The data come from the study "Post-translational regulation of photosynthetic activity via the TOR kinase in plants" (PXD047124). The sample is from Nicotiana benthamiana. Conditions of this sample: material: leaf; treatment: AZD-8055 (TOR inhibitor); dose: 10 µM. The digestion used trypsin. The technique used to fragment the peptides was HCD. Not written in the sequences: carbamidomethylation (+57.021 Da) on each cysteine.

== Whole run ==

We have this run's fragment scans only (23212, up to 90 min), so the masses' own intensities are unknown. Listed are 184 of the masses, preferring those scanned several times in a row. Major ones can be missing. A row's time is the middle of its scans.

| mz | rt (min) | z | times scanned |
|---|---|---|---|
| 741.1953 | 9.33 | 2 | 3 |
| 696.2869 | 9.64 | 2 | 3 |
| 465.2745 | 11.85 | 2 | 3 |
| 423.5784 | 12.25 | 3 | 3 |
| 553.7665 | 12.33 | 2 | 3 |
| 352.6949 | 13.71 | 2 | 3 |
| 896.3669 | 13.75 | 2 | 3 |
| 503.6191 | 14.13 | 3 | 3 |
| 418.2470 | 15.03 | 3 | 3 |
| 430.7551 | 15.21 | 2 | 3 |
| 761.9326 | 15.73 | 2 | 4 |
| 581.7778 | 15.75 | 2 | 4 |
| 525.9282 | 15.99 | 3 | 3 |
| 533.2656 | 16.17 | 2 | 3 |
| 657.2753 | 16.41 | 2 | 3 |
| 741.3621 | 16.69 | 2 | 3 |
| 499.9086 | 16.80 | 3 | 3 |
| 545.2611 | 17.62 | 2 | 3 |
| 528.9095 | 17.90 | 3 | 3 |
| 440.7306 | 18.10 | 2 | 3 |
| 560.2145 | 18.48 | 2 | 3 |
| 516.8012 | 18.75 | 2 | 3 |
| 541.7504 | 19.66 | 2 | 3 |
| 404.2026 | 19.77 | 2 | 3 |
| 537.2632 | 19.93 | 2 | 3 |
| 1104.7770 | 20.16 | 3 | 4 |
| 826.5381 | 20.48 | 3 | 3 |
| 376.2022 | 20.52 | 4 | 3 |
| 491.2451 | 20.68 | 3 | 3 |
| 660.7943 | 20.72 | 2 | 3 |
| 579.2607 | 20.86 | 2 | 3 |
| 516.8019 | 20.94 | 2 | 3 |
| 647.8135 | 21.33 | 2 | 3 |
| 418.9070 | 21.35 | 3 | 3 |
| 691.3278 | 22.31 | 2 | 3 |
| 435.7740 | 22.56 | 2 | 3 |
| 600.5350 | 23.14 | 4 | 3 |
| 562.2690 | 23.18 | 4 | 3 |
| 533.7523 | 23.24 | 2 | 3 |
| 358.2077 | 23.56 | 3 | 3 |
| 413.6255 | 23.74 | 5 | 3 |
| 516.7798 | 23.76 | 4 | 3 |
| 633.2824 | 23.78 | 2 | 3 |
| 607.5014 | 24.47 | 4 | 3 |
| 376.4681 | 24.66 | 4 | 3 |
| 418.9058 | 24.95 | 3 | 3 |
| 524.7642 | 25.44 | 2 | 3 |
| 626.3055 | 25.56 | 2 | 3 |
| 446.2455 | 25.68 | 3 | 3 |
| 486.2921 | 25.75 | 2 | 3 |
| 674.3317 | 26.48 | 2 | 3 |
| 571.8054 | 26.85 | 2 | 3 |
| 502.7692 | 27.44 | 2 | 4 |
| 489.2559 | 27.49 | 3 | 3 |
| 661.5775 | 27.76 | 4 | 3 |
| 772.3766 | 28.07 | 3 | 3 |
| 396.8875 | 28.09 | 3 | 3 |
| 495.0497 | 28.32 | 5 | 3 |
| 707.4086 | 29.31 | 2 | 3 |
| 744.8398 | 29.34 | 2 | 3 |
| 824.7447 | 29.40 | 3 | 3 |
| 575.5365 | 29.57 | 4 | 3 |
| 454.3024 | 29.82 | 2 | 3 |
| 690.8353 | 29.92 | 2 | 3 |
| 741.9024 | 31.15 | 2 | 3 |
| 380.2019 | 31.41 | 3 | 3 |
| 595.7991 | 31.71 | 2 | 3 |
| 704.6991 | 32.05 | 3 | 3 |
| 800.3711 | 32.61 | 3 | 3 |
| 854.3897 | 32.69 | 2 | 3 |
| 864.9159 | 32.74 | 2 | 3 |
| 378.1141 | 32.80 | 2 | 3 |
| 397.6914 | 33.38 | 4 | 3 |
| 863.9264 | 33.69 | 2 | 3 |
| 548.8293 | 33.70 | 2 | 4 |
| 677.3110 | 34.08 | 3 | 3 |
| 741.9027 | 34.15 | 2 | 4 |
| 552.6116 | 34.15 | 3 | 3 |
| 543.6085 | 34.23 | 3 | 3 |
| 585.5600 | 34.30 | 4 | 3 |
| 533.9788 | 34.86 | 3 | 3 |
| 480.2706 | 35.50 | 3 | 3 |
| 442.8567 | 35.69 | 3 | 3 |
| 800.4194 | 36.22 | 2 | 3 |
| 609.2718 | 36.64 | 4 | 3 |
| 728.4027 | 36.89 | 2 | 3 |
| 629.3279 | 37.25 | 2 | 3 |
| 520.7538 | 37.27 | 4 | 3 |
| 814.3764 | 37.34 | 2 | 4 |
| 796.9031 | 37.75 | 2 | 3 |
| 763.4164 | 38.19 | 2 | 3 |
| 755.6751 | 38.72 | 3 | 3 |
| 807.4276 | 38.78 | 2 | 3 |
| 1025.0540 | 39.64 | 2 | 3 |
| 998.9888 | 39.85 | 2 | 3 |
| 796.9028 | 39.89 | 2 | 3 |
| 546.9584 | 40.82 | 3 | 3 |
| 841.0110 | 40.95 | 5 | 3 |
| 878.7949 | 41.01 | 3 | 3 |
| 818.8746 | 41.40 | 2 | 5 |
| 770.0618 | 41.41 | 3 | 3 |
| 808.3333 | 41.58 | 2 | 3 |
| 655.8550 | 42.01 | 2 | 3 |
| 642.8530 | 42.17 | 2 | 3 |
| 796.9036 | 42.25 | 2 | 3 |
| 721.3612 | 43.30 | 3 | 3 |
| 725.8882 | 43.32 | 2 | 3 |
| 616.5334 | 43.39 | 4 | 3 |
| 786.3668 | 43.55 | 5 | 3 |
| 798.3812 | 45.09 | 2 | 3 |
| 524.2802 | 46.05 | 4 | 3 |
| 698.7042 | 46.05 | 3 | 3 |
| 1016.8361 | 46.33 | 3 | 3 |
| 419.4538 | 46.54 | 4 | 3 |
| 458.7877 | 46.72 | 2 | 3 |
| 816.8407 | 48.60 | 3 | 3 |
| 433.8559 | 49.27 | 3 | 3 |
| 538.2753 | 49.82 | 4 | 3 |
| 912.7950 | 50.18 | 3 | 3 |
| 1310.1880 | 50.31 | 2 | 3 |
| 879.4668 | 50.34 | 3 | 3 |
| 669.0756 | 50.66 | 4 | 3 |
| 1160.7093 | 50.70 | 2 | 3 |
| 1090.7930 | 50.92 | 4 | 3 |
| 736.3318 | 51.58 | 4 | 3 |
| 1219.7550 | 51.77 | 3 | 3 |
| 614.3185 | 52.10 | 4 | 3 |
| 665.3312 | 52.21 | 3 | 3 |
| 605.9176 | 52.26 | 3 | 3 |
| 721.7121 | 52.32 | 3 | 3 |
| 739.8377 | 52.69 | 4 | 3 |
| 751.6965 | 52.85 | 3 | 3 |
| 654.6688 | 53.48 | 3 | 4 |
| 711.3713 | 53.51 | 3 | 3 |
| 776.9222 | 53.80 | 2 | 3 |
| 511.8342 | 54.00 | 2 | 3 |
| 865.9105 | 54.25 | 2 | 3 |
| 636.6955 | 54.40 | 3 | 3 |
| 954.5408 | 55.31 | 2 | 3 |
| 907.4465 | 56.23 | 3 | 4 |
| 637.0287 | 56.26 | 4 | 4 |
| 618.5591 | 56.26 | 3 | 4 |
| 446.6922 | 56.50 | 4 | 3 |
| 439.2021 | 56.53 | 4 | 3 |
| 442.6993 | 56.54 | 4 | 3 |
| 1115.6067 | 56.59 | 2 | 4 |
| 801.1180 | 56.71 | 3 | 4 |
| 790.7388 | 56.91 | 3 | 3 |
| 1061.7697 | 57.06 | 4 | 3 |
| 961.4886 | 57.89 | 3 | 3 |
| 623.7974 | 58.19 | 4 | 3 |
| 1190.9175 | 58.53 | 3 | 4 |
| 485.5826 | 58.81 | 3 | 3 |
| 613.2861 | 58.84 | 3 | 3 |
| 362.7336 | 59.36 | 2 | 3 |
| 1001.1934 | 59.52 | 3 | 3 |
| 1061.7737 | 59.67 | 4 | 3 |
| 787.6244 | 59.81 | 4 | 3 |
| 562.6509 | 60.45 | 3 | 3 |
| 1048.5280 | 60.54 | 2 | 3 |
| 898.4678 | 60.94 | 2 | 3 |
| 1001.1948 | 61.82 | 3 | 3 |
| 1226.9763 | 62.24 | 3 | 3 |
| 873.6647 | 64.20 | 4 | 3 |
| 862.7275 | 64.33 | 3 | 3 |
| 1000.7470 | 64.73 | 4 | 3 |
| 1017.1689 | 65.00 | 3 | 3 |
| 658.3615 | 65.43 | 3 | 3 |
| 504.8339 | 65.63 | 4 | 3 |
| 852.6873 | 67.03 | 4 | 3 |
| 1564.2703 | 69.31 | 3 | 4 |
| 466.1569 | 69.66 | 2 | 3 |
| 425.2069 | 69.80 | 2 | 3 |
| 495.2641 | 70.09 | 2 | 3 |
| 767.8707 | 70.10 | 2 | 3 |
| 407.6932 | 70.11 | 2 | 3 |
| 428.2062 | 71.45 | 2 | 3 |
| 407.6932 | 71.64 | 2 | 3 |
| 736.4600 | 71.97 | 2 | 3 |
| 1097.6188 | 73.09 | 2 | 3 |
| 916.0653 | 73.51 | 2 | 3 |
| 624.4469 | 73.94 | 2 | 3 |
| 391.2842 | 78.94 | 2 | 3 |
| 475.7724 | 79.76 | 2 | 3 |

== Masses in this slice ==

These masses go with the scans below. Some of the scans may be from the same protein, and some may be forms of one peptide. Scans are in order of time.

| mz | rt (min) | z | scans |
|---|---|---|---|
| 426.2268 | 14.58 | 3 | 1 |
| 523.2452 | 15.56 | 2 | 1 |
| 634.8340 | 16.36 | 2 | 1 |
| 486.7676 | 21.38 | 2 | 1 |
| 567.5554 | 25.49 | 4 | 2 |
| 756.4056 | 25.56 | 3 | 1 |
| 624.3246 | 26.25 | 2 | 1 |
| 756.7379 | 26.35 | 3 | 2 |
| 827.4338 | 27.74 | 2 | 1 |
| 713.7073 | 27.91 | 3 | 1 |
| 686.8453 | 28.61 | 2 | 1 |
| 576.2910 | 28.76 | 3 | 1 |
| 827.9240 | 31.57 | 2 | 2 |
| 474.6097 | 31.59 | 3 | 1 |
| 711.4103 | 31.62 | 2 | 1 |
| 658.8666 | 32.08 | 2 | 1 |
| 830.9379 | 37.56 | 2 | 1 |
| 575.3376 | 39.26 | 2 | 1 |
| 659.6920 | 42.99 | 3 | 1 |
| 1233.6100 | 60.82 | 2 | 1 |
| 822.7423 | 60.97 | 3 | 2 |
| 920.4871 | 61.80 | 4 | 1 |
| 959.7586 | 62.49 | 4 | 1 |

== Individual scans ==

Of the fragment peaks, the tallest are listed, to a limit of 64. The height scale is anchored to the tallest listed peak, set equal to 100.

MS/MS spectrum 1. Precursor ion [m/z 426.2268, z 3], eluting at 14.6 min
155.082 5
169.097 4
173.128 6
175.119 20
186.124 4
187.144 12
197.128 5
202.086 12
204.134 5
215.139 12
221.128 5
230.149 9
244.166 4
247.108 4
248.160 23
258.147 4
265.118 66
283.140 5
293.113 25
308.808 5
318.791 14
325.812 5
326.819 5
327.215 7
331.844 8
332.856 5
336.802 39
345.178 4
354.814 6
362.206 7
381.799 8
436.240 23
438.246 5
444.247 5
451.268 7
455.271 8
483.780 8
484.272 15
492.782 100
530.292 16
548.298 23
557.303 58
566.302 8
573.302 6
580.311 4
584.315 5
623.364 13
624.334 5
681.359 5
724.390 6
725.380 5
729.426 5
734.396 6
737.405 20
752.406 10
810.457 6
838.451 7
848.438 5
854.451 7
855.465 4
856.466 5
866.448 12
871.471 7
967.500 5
Leading candidate: YELGRQPANTK
Chance of being right: 0.99
Lower-ranked matches: n/a
From: 40S ribosomal protein S8 (LOC104231794, A0A1U7WX54, Nicotiana sylvestris)
Peak assignments: 169.097 is PA internal, 230.149 is y2-H2O+, 248.160 is y2+, 265.118 is a2+, 283.140 is PAN internal, 293.113 is b2+, 327.215 is LGR internal, 345.178 is y3-NH3+, 362.206 is y3+, 436.240 is y8++, 455.271 is LGRQ internal, 483.780 is y9-H2O++, 484.272 is y9-NH3++, 492.782 is y9++, 530.292 is y5+, 548.298 is y10-H2O++, 557.303 is y10++, 854.451 is y8-NH3+, 871.471 is y8+

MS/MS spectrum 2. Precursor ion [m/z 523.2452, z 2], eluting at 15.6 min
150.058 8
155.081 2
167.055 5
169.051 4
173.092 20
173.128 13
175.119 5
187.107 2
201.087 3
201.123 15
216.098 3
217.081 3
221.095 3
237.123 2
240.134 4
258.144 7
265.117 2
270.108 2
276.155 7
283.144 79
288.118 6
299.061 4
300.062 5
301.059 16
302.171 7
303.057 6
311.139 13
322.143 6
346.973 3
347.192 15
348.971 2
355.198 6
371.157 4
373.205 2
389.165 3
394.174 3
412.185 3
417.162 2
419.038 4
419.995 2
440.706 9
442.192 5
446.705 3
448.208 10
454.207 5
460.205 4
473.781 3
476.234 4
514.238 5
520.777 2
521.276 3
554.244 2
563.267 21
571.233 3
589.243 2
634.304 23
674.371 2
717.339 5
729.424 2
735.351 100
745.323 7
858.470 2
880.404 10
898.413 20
Leading candidate: FYTASEAEK
Chance of being right: 0.99
Lower-ranked matches: n/a
From: 1,4-dihydroxy-2-naphthoyl-CoA synthase (LOC104210817, A0A1U7UZC5, Nicotiana sylvestris)
Peak assignments: 155.081 is TA-H2O internal, 173.092 is TA internal, 201.087 is EA internal, 217.081 is SE internal, 237.123 is YT-CO internal, 258.144 is y2-H2O+, 265.117 is YT internal, 270.108 is ASE-H2O internal, 276.155 is y2+, 283.144 is a2+, 288.118 is ASE internal, 311.139 is b2+, 347.192 is y3+, 389.165 is TASE internal, 394.174 is b3-H2O+, 412.185 is b3+, 417.162 is SEAE internal, 440.706 is y8-H2O++, 476.234 is y4+, 514.238 is p-H2O++, 563.267 is y5+, 634.304 is y6+, 717.339 is y7-H2O+, 735.351 is y7+, 880.404 is y8-H2O+, 898.413 is y8+

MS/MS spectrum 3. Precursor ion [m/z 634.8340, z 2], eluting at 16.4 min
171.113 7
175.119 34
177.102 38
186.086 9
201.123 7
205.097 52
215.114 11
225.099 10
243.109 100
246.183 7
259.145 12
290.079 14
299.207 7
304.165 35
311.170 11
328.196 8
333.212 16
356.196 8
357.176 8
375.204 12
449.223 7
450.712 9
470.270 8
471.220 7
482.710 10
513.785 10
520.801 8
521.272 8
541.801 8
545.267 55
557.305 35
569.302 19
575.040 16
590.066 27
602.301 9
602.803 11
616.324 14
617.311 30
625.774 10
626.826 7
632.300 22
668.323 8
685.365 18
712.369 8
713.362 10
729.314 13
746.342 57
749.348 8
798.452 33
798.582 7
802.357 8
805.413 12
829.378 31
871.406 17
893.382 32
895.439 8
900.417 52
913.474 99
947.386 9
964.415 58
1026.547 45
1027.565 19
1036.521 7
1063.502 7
Leading candidate: GGQIDLQSHSVK
Chance of being right: 0.99
Lower-ranked matches: n/a
From: Nucleolar and coiled-body phosphoprotein 1 (LOC104210131, A0A1U7V4T4, Nicotiana sylvestris)
Peak assignments: 215.114 is a3+, 225.099 is b3-H2O+, 243.109 is b3+, 246.183 is y2+, 328.196 is a4+, 333.212 is y3+, 356.196 is b4+, 357.176 is QID internal, 470.270 is y4+, 471.220 is b5+, 513.785 is y9++, 557.305 is y5+, 569.302 is y10-NH3++, 668.323 is y6-NH3+, 685.365 is y6+, 712.369 is b7+, 798.452 is y7+, 913.474 is y8+, 1026.547 is y9+

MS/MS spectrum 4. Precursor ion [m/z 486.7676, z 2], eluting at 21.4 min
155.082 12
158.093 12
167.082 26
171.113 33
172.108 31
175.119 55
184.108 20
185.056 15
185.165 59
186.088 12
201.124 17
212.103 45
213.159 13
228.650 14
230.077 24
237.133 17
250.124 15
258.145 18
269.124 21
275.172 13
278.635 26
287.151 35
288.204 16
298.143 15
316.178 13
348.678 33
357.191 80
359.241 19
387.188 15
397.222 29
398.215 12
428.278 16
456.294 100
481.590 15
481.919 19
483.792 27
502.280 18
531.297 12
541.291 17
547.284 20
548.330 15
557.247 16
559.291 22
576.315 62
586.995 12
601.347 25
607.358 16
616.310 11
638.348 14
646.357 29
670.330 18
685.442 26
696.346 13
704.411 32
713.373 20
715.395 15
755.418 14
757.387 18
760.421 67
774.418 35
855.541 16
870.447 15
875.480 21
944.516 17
Leading candidate: PNGPPIHVAA
Chance of being right: 0.99
Lower-ranked matches: n/a
From: Ribonuclease P protein subunit p25-like protein (LOC104221418, A0A1U7VSC2, Nicotiana sylvestris)
Peak assignments: 184.108 is a2+, 212.103 is b2+, 269.124 is b3+, 348.678 is b7-NH3++, 357.191 is b7++, 397.222 is y4+, 398.215 is b8-NH3++, 559.291 is b6-NH3+, 576.315 is b6+, 607.358 is y6+, 696.346 is b7-NH3+, 704.411 is y7+, 713.373 is b7+, 875.480 is y9+

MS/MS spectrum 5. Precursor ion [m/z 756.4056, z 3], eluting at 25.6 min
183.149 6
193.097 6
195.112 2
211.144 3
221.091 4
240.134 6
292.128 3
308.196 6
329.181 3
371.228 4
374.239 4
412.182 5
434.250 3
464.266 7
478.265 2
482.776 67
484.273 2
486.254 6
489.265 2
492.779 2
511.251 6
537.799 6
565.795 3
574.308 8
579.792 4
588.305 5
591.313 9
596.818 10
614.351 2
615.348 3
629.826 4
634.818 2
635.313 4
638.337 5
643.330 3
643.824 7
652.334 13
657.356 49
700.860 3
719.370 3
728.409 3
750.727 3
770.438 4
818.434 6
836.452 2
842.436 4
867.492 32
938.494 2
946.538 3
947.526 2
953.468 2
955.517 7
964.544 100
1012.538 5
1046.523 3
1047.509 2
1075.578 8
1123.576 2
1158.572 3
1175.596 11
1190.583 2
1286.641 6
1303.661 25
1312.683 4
Leading candidate: KELDKNNIGYQPPIPADQVK
Chance of being right: 0.99
Lower-ranked matches: n/a
From: Ribonuclease P protein subunit p25-like protein (LOC104221418, A0A1U7VSC2, Nicotiana sylvestris)
Peak assignments: 183.149 is PI-CO internal, 193.097 is GY-CO internal, 195.112 is PP internal, 211.144 is PI internal, 221.091 is GY internal, 240.134 is b2-H2O+, 292.128 is YQ internal, 308.196 is PPI internal, 329.181 is y6++, 371.228 is b3+, 374.239 is y3+, 412.182 is PADQ internal, 434.250 is y8++, 478.265 is b8++, 482.776 is y9++, 486.254 is b4+, 489.265 is y4+, 511.251 is PADQV internal, 537.799 is y10-H2O++, 579.792 is b10-NH3++, 588.305 is b10++, 591.313 is PPIPAD internal, 614.351 is b5+, 643.330 is b11-H2O++, 643.824 is b11-NH3++, 652.334 is b11++, 657.356 is y6+, 700.860 is b12++, 750.727 is p-NH3+++, 770.438 is y7+, 818.434 is y15-H2O++, 842.436 is b7+, 867.492 is y8+, 938.494 is b8-NH3+, 946.538 is y9-H2O+, 947.526 is y9-NH3+, 955.517 is b8+, 964.544 is y9+, 1012.538 is b9+, 1075.578 is y10-NH3+, 1158.572 is b10-NH3+, 1175.596 is b10+, 1286.641 is b11-NH3+, 1303.661 is b11+, 1312.683 is y12+

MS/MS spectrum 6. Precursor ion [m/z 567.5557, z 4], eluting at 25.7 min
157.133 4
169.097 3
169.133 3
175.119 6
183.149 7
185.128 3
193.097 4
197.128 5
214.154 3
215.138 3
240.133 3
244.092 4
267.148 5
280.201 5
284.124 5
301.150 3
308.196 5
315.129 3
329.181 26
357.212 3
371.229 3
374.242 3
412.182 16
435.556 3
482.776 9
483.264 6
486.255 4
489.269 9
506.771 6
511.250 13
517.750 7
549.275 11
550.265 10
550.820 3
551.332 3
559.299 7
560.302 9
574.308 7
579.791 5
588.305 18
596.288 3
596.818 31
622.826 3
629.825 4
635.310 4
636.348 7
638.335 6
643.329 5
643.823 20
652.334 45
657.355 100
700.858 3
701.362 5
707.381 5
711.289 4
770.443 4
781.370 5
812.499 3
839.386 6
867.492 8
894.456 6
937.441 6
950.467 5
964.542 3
The same neutral mass as scan 5, at another charge and at about the same time. Recurring here: scan 5's y3+, y4+, y6+, y6++, y7+, y8+, y9+ and y9++.
Leading candidate: KELDKNNIGYQPPIPADQVK
Chance of being right: 0.99
Lower-ranked matches: n/a
From: Ribonuclease P protein subunit p25-like protein (LOC104221418, A0A1U7VSC2, Nicotiana sylvestris)
Peak assignments: 169.097 is PA internal, 240.133 is b2-H2O+, 244.092 is DQ internal, 284.124 is PAD internal, 308.196 is PPI internal, 315.129 is ADQ internal, 329.181 is y6++, 357.212 is y3-NH3+, 371.229 is b3+, 374.242 is y3+, 412.182 is PADQ internal, 482.776 is y9++, 486.255 is b4+, 489.269 is y4+, 506.771 is b9++, 511.250 is PADQV internal, 560.302 is y5+, 579.791 is b10-NH3++, 588.305 is b10++, 643.329 is b11-H2O++, 643.823 is b11-NH3++, 652.334 is b11++, 657.355 is y6+, 700.858 is b12++, 701.362 is b12++ 13C, 770.443 is y7+, 867.492 is y8+, 964.542 is y9+

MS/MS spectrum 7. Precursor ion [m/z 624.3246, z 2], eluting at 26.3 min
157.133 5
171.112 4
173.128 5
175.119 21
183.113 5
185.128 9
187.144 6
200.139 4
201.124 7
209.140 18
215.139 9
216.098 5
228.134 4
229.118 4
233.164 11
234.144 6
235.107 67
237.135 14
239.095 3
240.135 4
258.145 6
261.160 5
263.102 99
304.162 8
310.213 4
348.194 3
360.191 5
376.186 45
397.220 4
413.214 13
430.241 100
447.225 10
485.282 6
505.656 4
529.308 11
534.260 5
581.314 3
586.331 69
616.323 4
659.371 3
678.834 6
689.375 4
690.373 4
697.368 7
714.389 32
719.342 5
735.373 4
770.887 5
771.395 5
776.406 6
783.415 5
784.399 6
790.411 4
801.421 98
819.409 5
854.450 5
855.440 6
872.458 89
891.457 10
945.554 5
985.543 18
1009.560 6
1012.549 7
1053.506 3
Leading candidate: no peptide assigned

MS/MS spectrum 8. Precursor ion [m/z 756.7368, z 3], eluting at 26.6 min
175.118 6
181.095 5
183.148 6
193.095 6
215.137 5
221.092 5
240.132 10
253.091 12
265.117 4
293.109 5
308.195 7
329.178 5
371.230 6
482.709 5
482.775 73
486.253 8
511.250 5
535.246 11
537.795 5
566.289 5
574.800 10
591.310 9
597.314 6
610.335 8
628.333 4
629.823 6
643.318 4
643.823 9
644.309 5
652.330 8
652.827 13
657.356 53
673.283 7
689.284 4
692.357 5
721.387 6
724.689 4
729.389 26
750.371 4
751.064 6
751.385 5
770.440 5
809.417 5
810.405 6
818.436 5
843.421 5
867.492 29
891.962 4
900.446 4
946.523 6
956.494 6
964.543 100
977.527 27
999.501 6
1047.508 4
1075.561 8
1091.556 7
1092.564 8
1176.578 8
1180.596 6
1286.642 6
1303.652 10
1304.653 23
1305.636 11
Compared with scan 5, the neutral mass is about 0.99 Da heavier. The peaks in common include scan 5's b3+, b4+, y6+, y6++, y7+, y8+, y9+ and y9++. Moved by the same mass, divided by the ion's charge: that scan's b7+ to 843.421, b8+ to 956.494, b10+ to 1176.578, b11+ to 1304.653, b11++ to 652.827.
Leading candidate: KELDKN(deam)NIGYQPPIPADQVK
Chance of being right: 0.70
Lower-ranked matches: KELDKNN(deam)IGYQPPIPADQVK (confidence 0.25)
From: Ribonuclease P protein subunit p25-like protein (LOC104221418, A0A1U7VSC2, Nicotiana sylvestris)
Peak assignments, assuming the first: 193.095 is GY-CO internal, 221.092 is GY internal, 240.132 is b2-H2O+, 308.195 is PPI internal, 329.178 is y6++, 371.230 is b3+, 482.775 is y9++, 486.253 is b4+, 511.250 is PADQV internal, 537.795 is y10-H2O++, 591.310 is PPIPAD internal, 597.314 is b5-NH3+, 628.333 is y11++, 643.823 is b11-H2O++, 644.309 is b11-NH3++, 652.827 is b11++, 657.356 is y6+, 692.357 is b12-H2O++, 729.389 is b6+, 751.064 is p-NH3+++, 770.440 is y7+, 843.421 is b7+, 867.492 is y8+, 891.962 is y16++, 946.523 is y9-H2O+, 956.494 is b8+, 964.543 is y9+, 1075.561 is y10-NH3+, 1176.578 is b10+, 1286.642 is b11-H2O+, 1304.653 is b11+

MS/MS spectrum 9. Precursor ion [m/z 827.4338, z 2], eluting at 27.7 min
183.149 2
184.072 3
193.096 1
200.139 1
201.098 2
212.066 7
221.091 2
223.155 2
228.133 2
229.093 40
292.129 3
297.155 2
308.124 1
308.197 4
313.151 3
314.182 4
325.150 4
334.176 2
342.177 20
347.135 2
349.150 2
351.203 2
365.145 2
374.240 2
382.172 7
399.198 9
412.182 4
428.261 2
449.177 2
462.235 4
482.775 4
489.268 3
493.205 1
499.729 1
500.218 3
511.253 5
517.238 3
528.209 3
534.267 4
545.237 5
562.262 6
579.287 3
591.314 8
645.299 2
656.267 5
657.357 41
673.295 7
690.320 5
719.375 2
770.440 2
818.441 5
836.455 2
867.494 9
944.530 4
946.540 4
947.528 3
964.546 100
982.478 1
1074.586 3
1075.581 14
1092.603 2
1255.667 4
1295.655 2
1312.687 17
Against scan 6, the neutral mass is about 613.34 Da lighter. The peaks in common include scan 6's y3+, y4+, y6+, y7+, y8+, y9+ and y9++.
Leading candidate: NNIGYQPPIPADQVK
Chance of being right: 0.99
Lower-ranked matches: n/a
From: Ribonuclease P protein subunit p25-like protein (LOC104221418, A0A1U7VSC2, Nicotiana sylvestris)
Peak assignments: 193.096 is GY-CO internal, 200.139 is NI-CO internal, 201.098 is a2+, 212.066 is b2-NH3+, 221.091 is GY internal, 228.133 is NI internal, 229.093 is b2+, 292.129 is YQ internal, 308.197 is PPI internal, 314.182 is a3+, 325.150 is b3-NH3+, 334.176 is IGY internal, 342.177 is b3+, 349.150 is GYQ internal, 374.240 is y3+, 382.172 is b4-NH3+, 399.198 is b4+, 412.182 is PADQ internal, 462.235 is IGYQ internal, 482.775 is y9++, 489.268 is y4+, 511.253 is PADQV internal, 534.267 is a5+, 545.237 is b5-NH3+, 562.262 is b5+, 591.314 is PPIPAD internal, 657.357 is y6+, 673.295 is b6-NH3+, 690.320 is b6+, 770.440 is y7+, 867.494 is y8+, 946.540 is y9-H2O+, 947.528 is y9-NH3+, 964.546 is y9+, 1074.586 is y10-H2O+, 1075.581 is y10-NH3+, 1092.603 is y10+, 1255.667 is y11+, 1295.655 is y12-NH3+, 1312.687 is y12+

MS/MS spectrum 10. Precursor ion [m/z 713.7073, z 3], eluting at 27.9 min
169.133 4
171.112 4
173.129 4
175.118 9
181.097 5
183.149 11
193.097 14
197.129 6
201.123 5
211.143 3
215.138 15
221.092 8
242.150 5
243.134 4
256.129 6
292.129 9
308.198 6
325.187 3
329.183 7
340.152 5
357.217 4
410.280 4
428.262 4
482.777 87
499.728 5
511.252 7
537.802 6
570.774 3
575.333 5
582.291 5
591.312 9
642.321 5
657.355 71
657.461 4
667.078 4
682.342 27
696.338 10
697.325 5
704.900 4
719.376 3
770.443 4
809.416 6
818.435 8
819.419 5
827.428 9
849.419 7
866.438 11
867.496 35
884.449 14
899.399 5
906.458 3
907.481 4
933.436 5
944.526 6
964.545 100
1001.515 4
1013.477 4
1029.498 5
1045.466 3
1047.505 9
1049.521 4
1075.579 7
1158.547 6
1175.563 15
Relative to scan 6, this peptide measures about 128.09 Da lighter. Recurring here: scan 6's y6+, y6++, y7+, y8+, y9+ and y9++. Moved by the same mass: scan 6's b3+ to 243.134 (b2+ here).
Leading candidate: ELDKNNIGYQPPIPADQVK
Chance of being right: 0.90
Lower-ranked matches: n/a
From: Ribonuclease P protein subunit p25-like protein (LOC104221418, A0A1U7VSC2, Nicotiana sylvestris)
Peak assignments: 171.112 is IG internal, 183.149 is PI-CO internal, 193.097 is GY-CO internal, 211.143 is PI internal, 215.138 is a2+, 221.092 is GY internal, 243.134 is b2+, 292.129 is YQ internal, 308.198 is PPI internal, 329.183 is y6++, 340.152 is b3-H2O+, 357.217 is y3-NH3+, 482.777 is y9++, 511.252 is PADQV internal, 537.802 is y10-H2O++, 582.291 is b5-H2O+, 591.312 is PPIPAD internal, 657.355 is y6+, 696.338 is b6-H2O+, 770.443 is y7+, 809.416 is b7-H2O+, 818.435 is y15-H2O++, 827.428 is b7+, 866.438 is b8-H2O+, 867.496 is y8+, 884.449 is b8+, 964.545 is y9+, 1029.498 is b9-H2O+, 1047.505 is b9+, 1075.579 is y10-NH3+, 1158.547 is b10-NH3+, 1175.563 is b10+

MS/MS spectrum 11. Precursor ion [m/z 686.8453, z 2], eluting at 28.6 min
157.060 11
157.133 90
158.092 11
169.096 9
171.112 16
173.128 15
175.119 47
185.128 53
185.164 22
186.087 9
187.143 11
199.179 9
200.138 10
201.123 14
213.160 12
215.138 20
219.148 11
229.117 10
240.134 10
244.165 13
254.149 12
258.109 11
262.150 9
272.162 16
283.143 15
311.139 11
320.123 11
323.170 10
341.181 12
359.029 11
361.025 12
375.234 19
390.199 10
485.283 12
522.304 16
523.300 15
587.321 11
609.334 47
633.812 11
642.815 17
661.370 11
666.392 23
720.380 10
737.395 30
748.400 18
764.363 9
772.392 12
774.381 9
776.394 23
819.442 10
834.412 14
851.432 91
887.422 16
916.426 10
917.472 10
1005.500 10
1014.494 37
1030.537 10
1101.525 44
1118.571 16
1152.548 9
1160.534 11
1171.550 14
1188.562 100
Leading candidate: ALSSYNQSFSLR
Chance of being right: 0.99
Lower-ranked matches: n/a
From: Probable calcium-binding protein CML49 (LOC104214808, A0A1U7VD20, Nicotiana sylvestris)
Peak assignments: 157.133 is a2+, 158.092 is y1-NH3+, 173.128 is LS-CO internal, 175.119 is y1+, 185.128 is b2+, 201.123 is LS internal, 244.165 is a3+, 254.149 is b3-H2O+, 272.162 is b3+, 341.181 is b4-H2O+, 375.234 is y3+, 522.304 is y4+, 609.334 is y5+, 642.815 is y11-NH3++, 720.380 is y6-NH3+, 737.395 is y6+, 764.363 is b7+, 834.412 is y7-NH3+, 851.432 is y7+, 1014.494 is y8+, 1101.525 is y9+, 1171.550 is y10-NH3+, 1188.562 is y10+

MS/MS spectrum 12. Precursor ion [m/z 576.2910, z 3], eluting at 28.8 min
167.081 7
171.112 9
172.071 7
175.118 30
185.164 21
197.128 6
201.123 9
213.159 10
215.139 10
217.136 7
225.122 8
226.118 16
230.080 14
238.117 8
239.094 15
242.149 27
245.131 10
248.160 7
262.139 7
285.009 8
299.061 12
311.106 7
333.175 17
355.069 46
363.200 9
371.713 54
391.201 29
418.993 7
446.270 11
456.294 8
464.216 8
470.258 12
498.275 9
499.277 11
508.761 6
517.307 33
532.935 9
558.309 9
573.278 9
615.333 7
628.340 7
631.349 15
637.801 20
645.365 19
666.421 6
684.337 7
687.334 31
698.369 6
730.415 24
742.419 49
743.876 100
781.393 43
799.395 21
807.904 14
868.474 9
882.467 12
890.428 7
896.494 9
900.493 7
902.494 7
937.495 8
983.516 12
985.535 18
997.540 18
Leading candidate: QNFDEVLVPADHVSR selected as M+1
Chance of being right: 0.55
Lower-ranked matches: n/a
From: phenylalanine--tRNA ligase (LOC107808497, A0A1S4BI11, Nicotiana tabacum), if the peptide is right
Peak assignments: 175.118 is y1+, 391.201 is y7++, 498.275 is y4+, 684.337 is y6+, 781.393 is y7+, 799.395 is y14++

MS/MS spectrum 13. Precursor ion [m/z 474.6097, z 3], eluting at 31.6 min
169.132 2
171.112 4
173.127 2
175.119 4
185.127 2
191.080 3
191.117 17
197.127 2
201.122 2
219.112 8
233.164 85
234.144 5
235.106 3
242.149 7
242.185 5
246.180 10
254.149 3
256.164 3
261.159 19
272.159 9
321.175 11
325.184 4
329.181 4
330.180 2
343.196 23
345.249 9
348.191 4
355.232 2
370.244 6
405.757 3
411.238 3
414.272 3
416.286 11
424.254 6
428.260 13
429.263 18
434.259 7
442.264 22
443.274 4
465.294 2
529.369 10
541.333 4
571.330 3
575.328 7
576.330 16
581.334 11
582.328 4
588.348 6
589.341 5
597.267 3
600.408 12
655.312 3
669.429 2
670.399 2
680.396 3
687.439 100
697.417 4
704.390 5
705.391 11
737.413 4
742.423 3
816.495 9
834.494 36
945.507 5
Leading candidate: AFLKQPGVFLSSK
Chance of being right: 0.90
Lower-ranked matches: n/a
From: 40S ribosomal protein S11-like (LOC104236663, A0A1U7XPX4, Nicotiana sylvestris)
Peak assignments: 191.117 is a2+, 219.112 is b2+, 234.144 is y2+, 321.175 is y3+, 434.259 is y4+, 588.348 is b5+, 680.396 is y6+, 737.413 is y7+, 742.423 is b7+, 945.507 is y9-NH3+

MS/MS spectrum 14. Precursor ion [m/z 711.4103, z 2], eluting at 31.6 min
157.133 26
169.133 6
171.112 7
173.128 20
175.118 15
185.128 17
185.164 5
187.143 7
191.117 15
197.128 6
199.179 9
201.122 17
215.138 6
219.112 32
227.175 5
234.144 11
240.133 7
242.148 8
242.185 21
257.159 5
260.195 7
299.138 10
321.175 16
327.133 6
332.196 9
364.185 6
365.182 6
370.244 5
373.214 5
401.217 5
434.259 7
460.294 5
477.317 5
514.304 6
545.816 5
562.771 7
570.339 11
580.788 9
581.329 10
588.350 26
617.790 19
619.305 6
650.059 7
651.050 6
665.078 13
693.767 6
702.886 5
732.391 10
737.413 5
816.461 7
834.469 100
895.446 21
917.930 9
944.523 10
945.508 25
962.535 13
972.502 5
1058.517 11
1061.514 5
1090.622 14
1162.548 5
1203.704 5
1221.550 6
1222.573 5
The same neutral mass as scan 13, at another charge and at about the same time. The peaks in common include that scan's b2+, b5+, y2+, y3+, y4+ and y7+.
Leading candidate: AFLKQPGVFLSSK
Chance of being right: 0.99
Lower-ranked matches: n/a
From: 40S ribosomal protein S11-like (LOC104236663, A0A1U7XPX4, Nicotiana sylvestris)
Peak assignments: 173.128 is LS-CO internal, 191.117 is a2+, 201.122 is LS internal, 219.112 is b2+, 234.144 is y2+, 242.185 is LK internal, 257.159 is KQ internal, 321.175 is y3+, 332.196 is b3+, 370.244 is LKQ internal, 401.217 is PGVF internal, 434.259 is y4+, 460.294 is b4+, 514.304 is PGVFL internal, 545.816 is y10++, 570.339 is b5-H2O+, 581.329 is y5+, 588.350 is b5+, 702.886 is p-NH3++, 737.413 is y7+, 816.461 is y8-H2O+, 834.469 is y8+, 944.523 is y9-H2O+, 945.508 is y9-NH3+, 962.535 is y9+, 1090.622 is y10+, 1203.704 is y11+

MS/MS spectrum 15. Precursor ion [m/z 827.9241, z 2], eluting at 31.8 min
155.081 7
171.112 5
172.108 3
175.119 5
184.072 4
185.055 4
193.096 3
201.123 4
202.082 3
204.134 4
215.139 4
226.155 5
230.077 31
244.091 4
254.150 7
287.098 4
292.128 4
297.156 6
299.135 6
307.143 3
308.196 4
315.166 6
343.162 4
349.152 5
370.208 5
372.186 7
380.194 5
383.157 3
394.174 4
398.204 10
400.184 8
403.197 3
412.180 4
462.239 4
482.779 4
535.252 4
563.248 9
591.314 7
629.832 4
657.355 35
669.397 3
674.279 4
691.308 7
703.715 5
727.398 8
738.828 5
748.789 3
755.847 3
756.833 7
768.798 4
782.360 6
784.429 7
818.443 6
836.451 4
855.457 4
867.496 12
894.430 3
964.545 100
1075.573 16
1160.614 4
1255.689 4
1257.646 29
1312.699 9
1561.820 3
Compared with scan 9, the neutral mass is about 0.98 Da heavier. Recurring here: scan 9's y6+, y8+, y9+, y9++ and y12+. Shifted by that mass: scan 9's b2+ to 230.077, b3+ to 343.162, b4+ to 400.184, b5+ to 563.248, b6+ to 691.308.
Leading candidate: NN(deam)IGYQPPIPADQVK
Chance of being right: 0.80
Lower-ranked matches: N(deam)NIGYQPPIPADQVK (confidence 0.20)
From: Ribonuclease P protein subunit p25-like protein (LOC104221418, A0A1U7VSC2, Nicotiana sylvestris)
Peak assignments, assuming the first: 171.112 is IG internal, 202.082 is a2+, 230.077 is b2+, 292.128 is YQ internal, 308.196 is PPI internal, 315.166 is a3+, 343.162 is b3+, 349.152 is GYQ internal, 372.186 is a4+, 383.157 is b4-NH3+, 400.184 is b4+, 462.239 is IGYQ internal, 482.779 is y9++, 535.252 is a5+, 563.248 is b5+, 591.314 is PPIPAD internal, 657.355 is y6+, 674.279 is b6-NH3+, 691.308 is b6+, 867.496 is y8+, 964.545 is y9+, 1075.573 is y10-NH3+, 1312.699 is y12+

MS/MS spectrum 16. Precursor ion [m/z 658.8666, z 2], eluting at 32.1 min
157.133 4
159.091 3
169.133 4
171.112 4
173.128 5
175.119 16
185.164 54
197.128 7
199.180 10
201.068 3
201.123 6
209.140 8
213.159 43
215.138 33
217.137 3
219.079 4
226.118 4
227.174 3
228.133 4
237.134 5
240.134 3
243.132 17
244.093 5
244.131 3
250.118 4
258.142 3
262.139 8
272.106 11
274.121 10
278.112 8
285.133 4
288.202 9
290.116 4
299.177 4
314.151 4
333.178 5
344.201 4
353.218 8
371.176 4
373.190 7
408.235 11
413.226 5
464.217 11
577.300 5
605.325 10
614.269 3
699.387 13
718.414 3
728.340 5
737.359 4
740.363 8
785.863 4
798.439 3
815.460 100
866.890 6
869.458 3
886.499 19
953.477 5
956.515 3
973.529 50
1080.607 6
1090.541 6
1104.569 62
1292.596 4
Leading candidate: VIMSAPLSTELR
Chance of being right: 0.99
Lower-ranked matches: n/a
From: 60S ribosomal protein L26-1 (LOC104248057, A0A1U7YTL2, Nicotiana sylvestris)
Peak assignments: 173.128 is LS-CO internal, 175.119 is y1+, 185.164 is a2+, 201.068 is MS-H2O internal, 201.123 is LS internal, 213.159 is b2+, 215.138 is EL-CO internal, 219.079 is MS internal, 243.132 is EL internal, 272.106 is MSA-H2O internal, 288.202 is y2+, 290.116 is MSA internal, 344.201 is b3+, 408.235 is y7++, 413.226 is b4-H2O+, 605.325 is y5+, 718.414 is y6+, 798.439 is y7-NH3+, 815.460 is y7+, 886.499 is y8+, 973.529 is y9+, 1104.569 is y10+

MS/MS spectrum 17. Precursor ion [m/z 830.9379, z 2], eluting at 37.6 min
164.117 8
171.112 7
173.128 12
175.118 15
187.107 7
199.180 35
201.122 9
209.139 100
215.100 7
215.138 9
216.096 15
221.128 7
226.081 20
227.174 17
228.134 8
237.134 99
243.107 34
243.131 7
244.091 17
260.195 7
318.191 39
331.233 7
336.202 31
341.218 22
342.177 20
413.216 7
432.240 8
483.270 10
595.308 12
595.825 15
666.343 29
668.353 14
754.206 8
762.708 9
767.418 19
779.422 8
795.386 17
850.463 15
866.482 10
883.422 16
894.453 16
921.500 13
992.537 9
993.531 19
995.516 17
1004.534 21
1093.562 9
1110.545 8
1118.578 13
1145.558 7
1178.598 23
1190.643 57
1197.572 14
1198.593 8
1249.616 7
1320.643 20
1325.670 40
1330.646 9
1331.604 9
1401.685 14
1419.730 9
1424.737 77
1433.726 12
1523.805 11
Leading candidate: HVVFGQVVEGYDAIK
Chance of being right: 0.75
Lower-ranked matches: n/a
Peak assignments: 209.139 is a2+, 228.134 is QV internal, 237.134 is b2+, 260.195 is y2+, 318.191 is b3-H2O+, 331.233 is y3+, 336.202 is b3+, 483.270 is b4+, 666.343 is y6+, 668.353 is b6+, 767.418 is b7+, 795.386 is y7+, 866.482 is b8+, 894.453 is y8+, 1178.598 is y11+, 1198.593 is b11-NH3+, 1325.670 is y12+, 1330.646 is b12+, 1401.685 is b13+, 1424.737 is y13+, 1523.805 is y14+

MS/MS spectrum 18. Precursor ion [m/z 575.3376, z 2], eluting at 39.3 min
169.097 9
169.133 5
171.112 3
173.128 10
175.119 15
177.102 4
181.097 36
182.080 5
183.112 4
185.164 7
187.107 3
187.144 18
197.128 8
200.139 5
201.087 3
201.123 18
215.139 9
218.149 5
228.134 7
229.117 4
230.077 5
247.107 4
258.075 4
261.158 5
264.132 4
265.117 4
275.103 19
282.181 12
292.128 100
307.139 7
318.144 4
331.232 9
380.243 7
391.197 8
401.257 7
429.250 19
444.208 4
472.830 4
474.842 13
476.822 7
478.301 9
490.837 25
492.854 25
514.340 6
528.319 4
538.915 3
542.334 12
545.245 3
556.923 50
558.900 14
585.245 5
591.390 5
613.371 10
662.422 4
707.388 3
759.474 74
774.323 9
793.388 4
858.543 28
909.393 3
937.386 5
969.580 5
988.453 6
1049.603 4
Leading candidate: YQVPALFLAK
Chance of being right: 0.99
Lower-ranked matches: n/a
From: Actin-related protein 4-like (LOC104225162, A0A1U7W5B6, Nicotiana sylvestris)
Peak assignments: 200.139 is y2-H2O+, 201.123 is y2-NH3+, 218.149 is y2+, 264.132 is a2+, 275.103 is b2-NH3+, 282.181 is PAL internal, 292.128 is b2+, 331.232 is y3+, 380.243 is y7++, 391.197 is b3+, 429.250 is PALF internal, 478.301 is y4+, 542.334 is PALFL internal, 591.390 is y5+, 613.371 is PALFLA internal, 662.422 is y6+, 759.474 is y7+, 858.543 is y8+, 969.580 is y9-NH3+

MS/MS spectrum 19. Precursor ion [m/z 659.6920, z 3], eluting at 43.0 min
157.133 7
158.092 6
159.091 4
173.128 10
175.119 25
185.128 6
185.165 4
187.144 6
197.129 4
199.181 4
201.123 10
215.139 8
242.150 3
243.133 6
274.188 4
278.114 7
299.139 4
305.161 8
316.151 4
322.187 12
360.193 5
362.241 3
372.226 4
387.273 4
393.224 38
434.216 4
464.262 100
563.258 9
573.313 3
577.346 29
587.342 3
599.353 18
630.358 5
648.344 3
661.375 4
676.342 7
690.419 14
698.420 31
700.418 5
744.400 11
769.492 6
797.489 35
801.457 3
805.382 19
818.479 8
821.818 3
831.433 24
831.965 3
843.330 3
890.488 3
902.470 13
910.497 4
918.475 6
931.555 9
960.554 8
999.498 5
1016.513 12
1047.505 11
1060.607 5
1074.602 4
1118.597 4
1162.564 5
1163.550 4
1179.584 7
Leading candidate: TRILDVVYNASNNELVR selected as M+1
Chance of being right: 0.95
Lower-ranked matches: n/a
From: 40S ribosomal protein S8 (LOC104231794, A0A1U7WX54, Nicotiana sylvestris)
Peak assignments: 158.092 is y1-NH3+, 175.119 is y1+, 274.188 is y2+, 387.273 is y3+, 599.353 is b5+, 630.358 is y5+, 698.420 is b6+, 744.400 is y6+, 769.492 is a7+, 797.489 is b7+, 831.433 is y7+, 902.470 is y8+, 960.554 is b8+, 1016.513 is y9+, 1074.602 is b9+, 1179.584 is y10+

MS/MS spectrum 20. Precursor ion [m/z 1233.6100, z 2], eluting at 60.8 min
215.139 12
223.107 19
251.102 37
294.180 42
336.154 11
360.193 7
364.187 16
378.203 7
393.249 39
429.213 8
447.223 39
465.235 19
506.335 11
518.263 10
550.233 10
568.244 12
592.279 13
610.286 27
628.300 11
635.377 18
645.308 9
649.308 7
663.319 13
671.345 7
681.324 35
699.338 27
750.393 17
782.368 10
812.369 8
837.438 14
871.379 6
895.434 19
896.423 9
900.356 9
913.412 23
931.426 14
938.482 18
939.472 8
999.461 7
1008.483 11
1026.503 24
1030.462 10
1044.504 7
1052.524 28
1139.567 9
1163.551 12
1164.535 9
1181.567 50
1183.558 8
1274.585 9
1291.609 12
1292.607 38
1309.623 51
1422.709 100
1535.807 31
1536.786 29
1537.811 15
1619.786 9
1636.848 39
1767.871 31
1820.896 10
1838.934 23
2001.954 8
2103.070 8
Leading candidate: SYITYAMTLLQENTSDEIVFK
Chance of being right: 0.99
Lower-ranked matches: n/a
From: Ribonuclease P protein subunit p25-like protein (LOC104221418, A0A1U7VSC2, Nicotiana sylvestris)
Peak assignments: 215.139 is IT internal, 223.107 is a2+, 251.102 is b2+, 294.180 is y2+, 336.154 is TYA internal, 360.193 is YIT-H2O internal, 364.187 is b3+, 378.203 is YIT internal, 393.249 is y3+, 447.223 is b4-H2O+, 465.235 is b4+, 506.335 is y4+, 610.286 is b5-H2O+, 628.300 is b5+, 635.377 is y5+, 681.324 is b6-H2O+, 699.338 is b6+, 750.393 is y6+, 812.369 is b7-H2O+, 837.438 is y7+, 913.412 is b8-H2O+, 931.426 is b8+, 938.482 is y8+, 1026.503 is b9-H2O+, 1044.504 is b9+, 1052.524 is y9+, 1139.567 is b10-H2O+, 1163.551 is y10-H2O+, 1164.535 is y10-NH3+, 1181.567 is y10+, 1291.609 is y11-H2O+, 1292.607 is y11-NH3+, 1309.623 is y11+, 1422.709 is y12+, 1535.807 is y13+, 1619.786 is y14-NH3+, 1636.848 is y14+, 1767.871 is y15+, 1820.896 is y16-H2O+, 1838.934 is y16+, 2001.954 is y17+, 2103.070 is y18+

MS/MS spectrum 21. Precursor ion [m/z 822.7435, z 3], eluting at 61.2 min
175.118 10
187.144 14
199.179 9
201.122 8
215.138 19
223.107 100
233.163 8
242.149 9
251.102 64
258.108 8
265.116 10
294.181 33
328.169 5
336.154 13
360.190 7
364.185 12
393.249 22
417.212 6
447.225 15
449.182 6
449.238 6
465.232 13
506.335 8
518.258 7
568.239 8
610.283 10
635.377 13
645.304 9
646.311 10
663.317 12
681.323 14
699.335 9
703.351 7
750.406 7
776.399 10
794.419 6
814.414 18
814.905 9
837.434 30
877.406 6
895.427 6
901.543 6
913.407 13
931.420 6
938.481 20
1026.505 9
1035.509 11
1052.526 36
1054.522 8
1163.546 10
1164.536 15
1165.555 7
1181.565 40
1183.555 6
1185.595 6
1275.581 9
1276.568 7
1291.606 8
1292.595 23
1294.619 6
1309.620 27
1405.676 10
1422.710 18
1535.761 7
Same neutral mass as scan 20, at another charge and at about the same time. The peaks in common include that scan's y5+, y6+, y7+, y8+, y9+, y10+, y11+ and y12+.
Leading candidate: SYITYAMTLLQENTSDEIVFK
Chance of being right: 0.99
Lower-ranked matches: n/a
From: Ribonuclease P protein subunit p25-like protein (LOC104221418, A0A1U7VSC2, Nicotiana sylvestris)
Peak assignments: 187.144 is IT-CO internal, 215.138 is IT internal, 223.107 is a2+, 242.149 is LQ internal, 251.102 is b2+, 258.108 is QE internal, 265.116 is TY internal, 294.181 is y2+, 336.154 is TYA internal, 364.185 is b3+, 393.249 is y3+, 417.212 is AMTL internal, 447.225 is b4-H2O+, 449.238 is ITYA internal, 465.232 is b4+, 506.335 is y4+, 518.258 is y9-NH3++, 610.283 is b5-H2O+, 635.377 is y5+, 646.311 is y11-H2O++, 681.323 is b6-H2O+, 699.335 is b6+, 703.351 is y12-NH3++, 750.406 is y6+, 837.434 is y7+, 913.407 is b8-H2O+, 931.420 is b8+, 938.481 is y8+, 1026.505 is b9-H2O+, 1035.509 is y9-NH3+, 1052.526 is y9+, 1163.546 is y10-H2O+, 1164.536 is y10-NH3+, 1181.565 is y10+, 1291.606 is y11-H2O+, 1292.595 is y11-NH3+, 1309.620 is y11+, 1405.676 is y12-NH3+, 1422.710 is y12+

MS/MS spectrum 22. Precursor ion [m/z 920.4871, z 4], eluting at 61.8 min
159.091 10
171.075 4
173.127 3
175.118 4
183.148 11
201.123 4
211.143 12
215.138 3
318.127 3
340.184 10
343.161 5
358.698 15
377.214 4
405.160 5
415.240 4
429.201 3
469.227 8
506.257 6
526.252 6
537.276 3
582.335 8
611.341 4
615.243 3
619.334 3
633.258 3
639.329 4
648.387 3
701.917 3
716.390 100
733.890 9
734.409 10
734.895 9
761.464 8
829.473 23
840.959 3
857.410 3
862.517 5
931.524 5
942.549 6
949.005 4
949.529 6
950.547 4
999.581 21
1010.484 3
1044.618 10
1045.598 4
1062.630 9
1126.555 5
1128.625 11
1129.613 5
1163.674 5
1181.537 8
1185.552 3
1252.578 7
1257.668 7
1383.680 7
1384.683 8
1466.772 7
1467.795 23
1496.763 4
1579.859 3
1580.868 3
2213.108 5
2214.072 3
Leading candidate: IVGLHQITSITSTDITDTWEPLEEGLLPLETTR
Chance of being right: 0.99
Lower-ranked matches: n/a
From: Ribonuclease P protein subunit p25-like protein (LOC104221418, A0A1U7VSC2, Nicotiana sylvestris)
Peak assignments: 159.091 is imm(W), 173.127 is SI-CO internal, 175.118 is y1+, 183.148 is PL-CO internal, 201.123 is SI internal, 211.143 is PL internal, 215.138 is IT internal, 318.127 is TDT internal, 340.184 is EPL internal, 358.698 is y6++, 377.214 is y3+, 405.160 is TSTD internal, 415.240 is y7++, 469.227 is EPLE internal, 506.257 is y4+, 582.335 is b11++, 619.334 is y5+, 639.329 is PLEEGL internal, 648.387 is b6+, 716.390 is y6+, 733.890 is b14++, 734.409 is y13++, 761.464 is b7+, 829.473 is y7+, 840.959 is b16++, 862.517 is b8+, 931.524 is b9-H2O+, 942.549 is y8+, 949.005 is b18++, 949.529 is b9+, 999.581 is y9+, 1044.618 is b10-H2O+, 1045.598 is b10-NH3+, 1062.630 is b10+, 1128.625 is y10+, 1163.674 is b11+, 1257.668 is y11+, 1466.772 is b14+, 1467.795 is y13+, 1579.859 is b15+, 1580.868 is b15+ 13C, 2213.108 is y19+

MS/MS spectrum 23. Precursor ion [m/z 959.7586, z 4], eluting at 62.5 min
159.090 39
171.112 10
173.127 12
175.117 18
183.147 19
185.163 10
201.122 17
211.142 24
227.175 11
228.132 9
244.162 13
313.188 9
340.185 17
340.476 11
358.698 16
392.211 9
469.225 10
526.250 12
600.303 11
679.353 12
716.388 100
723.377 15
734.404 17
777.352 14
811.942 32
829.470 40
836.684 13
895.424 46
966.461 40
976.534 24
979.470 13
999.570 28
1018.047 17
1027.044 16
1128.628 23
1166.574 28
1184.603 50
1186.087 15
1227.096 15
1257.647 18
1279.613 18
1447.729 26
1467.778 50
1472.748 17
Leading candidate: RIVGLHQITSITSTDITDTWEPLEEGLLPLETTR selected as M+1
Chance of being right: 0.90
Lower-ranked matches: n/a
From: Ribonuclease P protein subunit p25-like protein (LOC104221418, A0A1U7VSC2, Nicotiana sylvestris)
Peak assignments: 159.090 is imm(W), 171.112 is GL internal, 173.127 is SI-CO internal, 175.117 is y1+, 183.147 is PL-CO internal, 201.122 is SI internal, 211.142 is PL internal, 227.175 is LL internal, 340.185 is EPL internal, 358.698 is y6++, 469.225 is EPLE internal, 526.250 is PLEEG internal, 716.388 is y6+, 734.404 is y13++, 811.942 is b15++, 829.470 is y7+, 976.534 is b18++, 999.570 is y9+, 1018.047 is b19-H2O++, 1027.044 is b19++, 1128.628 is y10+, 1184.603 is b21++, 1257.647 is y11+, 1467.778 is y13+

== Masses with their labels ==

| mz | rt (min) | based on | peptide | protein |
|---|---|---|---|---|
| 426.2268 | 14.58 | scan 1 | YELGRQPANTK | 40S ribosomal protein S8 (A0A1U7WX54) |
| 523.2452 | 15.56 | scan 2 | FYTASEAEK | 1,4-dihydroxy-2-naphthoyl-CoA synthase (A0A1U7UZC5) |
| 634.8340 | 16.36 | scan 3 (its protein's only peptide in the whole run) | GGQIDLQSHSVK | Nucleolar and coiled-body phosphoprotein 1 (A0A1U7V4T4) (rests on one peptide) |
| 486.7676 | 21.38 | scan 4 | PNGPPIHVAA | Ribonuclease P protein subunit p25-like protein (A0A1U7VSC2) |
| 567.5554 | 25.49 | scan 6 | KELDKNNIGYQPPIPADQVK | Ribonuclease P protein subunit p25-like protein (A0A1U7VSC2) |
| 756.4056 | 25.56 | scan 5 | KELDKNNIGYQPPIPADQVK | Ribonuclease P protein subunit p25-like protein (A0A1U7VSC2) |
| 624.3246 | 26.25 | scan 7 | unlabelled | - |
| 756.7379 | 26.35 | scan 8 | KELDKN(deam)NIGYQPPIPADQVK (site uncertain) | Ribonuclease P protein subunit p25-like protein (A0A1U7VSC2) |
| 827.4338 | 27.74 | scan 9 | NNIGYQPPIPADQVK | Ribonuclease P protein subunit p25-like protein (A0A1U7VSC2) |
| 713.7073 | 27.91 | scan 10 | ELDKNNIGYQPPIPADQVK | Ribonuclease P protein subunit p25-like protein (A0A1U7VSC2) |
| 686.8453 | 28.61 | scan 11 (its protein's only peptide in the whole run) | ALSSYNQSFSLR | Probable calcium-binding protein CML49 (A0A1U7VD20) (rests on one peptide) |
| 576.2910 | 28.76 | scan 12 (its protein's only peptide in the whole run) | QNFDEVLVPADHVSR selected as M+1 (uncertain) | phenylalanine--tRNA ligase (A0A1S4BI11), if the peptide is right (rests on one peptide) |
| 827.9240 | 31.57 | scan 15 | NN(deam)IGYQPPIPADQVK (site uncertain) | Ribonuclease P protein subunit p25-like protein (A0A1U7VSC2) |
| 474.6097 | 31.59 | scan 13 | AFLKQPGVFLSSK | 40S ribosomal protein S11-like (A0A1U7XPX4) |
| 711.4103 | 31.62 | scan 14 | AFLKQPGVFLSSK | 40S ribosomal protein S11-like (A0A1U7XPX4) |
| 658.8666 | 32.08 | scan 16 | VIMSAPLSTELR | 60S ribosomal protein L26-1 (A0A1U7YTL2) |
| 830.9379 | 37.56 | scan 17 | HVVFGQVVEGYDAIK (uncertain) | - |
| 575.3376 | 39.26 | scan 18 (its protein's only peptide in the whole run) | YQVPALFLAK | Actin-related protein 4-like (A0A1U7W5B6) (rests on one peptide) |
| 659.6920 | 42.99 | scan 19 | TRILDVVYNASNNELVR selected as M+1 | 40S ribosomal protein S8 (A0A1U7WX54) |
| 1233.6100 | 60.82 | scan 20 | SYITYAMTLLQENTSDEIVFK | Ribonuclease P protein subunit p25-like protein (A0A1U7VSC2) |
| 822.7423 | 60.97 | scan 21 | SYITYAMTLLQENTSDEIVFK | Ribonuclease P protein subunit p25-like protein (A0A1U7VSC2) |
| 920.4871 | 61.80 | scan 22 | IVGLHQITSITSTDITDTWEPLEEGLLPLETTR | Ribonuclease P protein subunit p25-like protein (A0A1U7VSC2) |
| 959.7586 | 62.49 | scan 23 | RIVGLHQITSITSTDITDTWEPLEEGLLPLETTR selected as M+1 | Ribonuclease P protein subunit p25-like protein (A0A1U7VSC2) |

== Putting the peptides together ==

- Scans 1 and 19: 2 peptides of 40S ribosomal protein S8 (LOC104231794, A0A1U7WX54, Nicotiana sylvestris). These scans cover residues 27-37 and 77-93 of its 224 residues.
- Scans 4, 5, 6, 8, 9, 10, 15, 20, 21, 22 and 23: 7 peptides of Ribonuclease P protein subunit p25-like protein (LOC104221418, A0A1U7VSC2, Nicotiana sylvestris). These scans cover residues 31-51, 70-103, 115-134 and 245-254 of its 254 residues.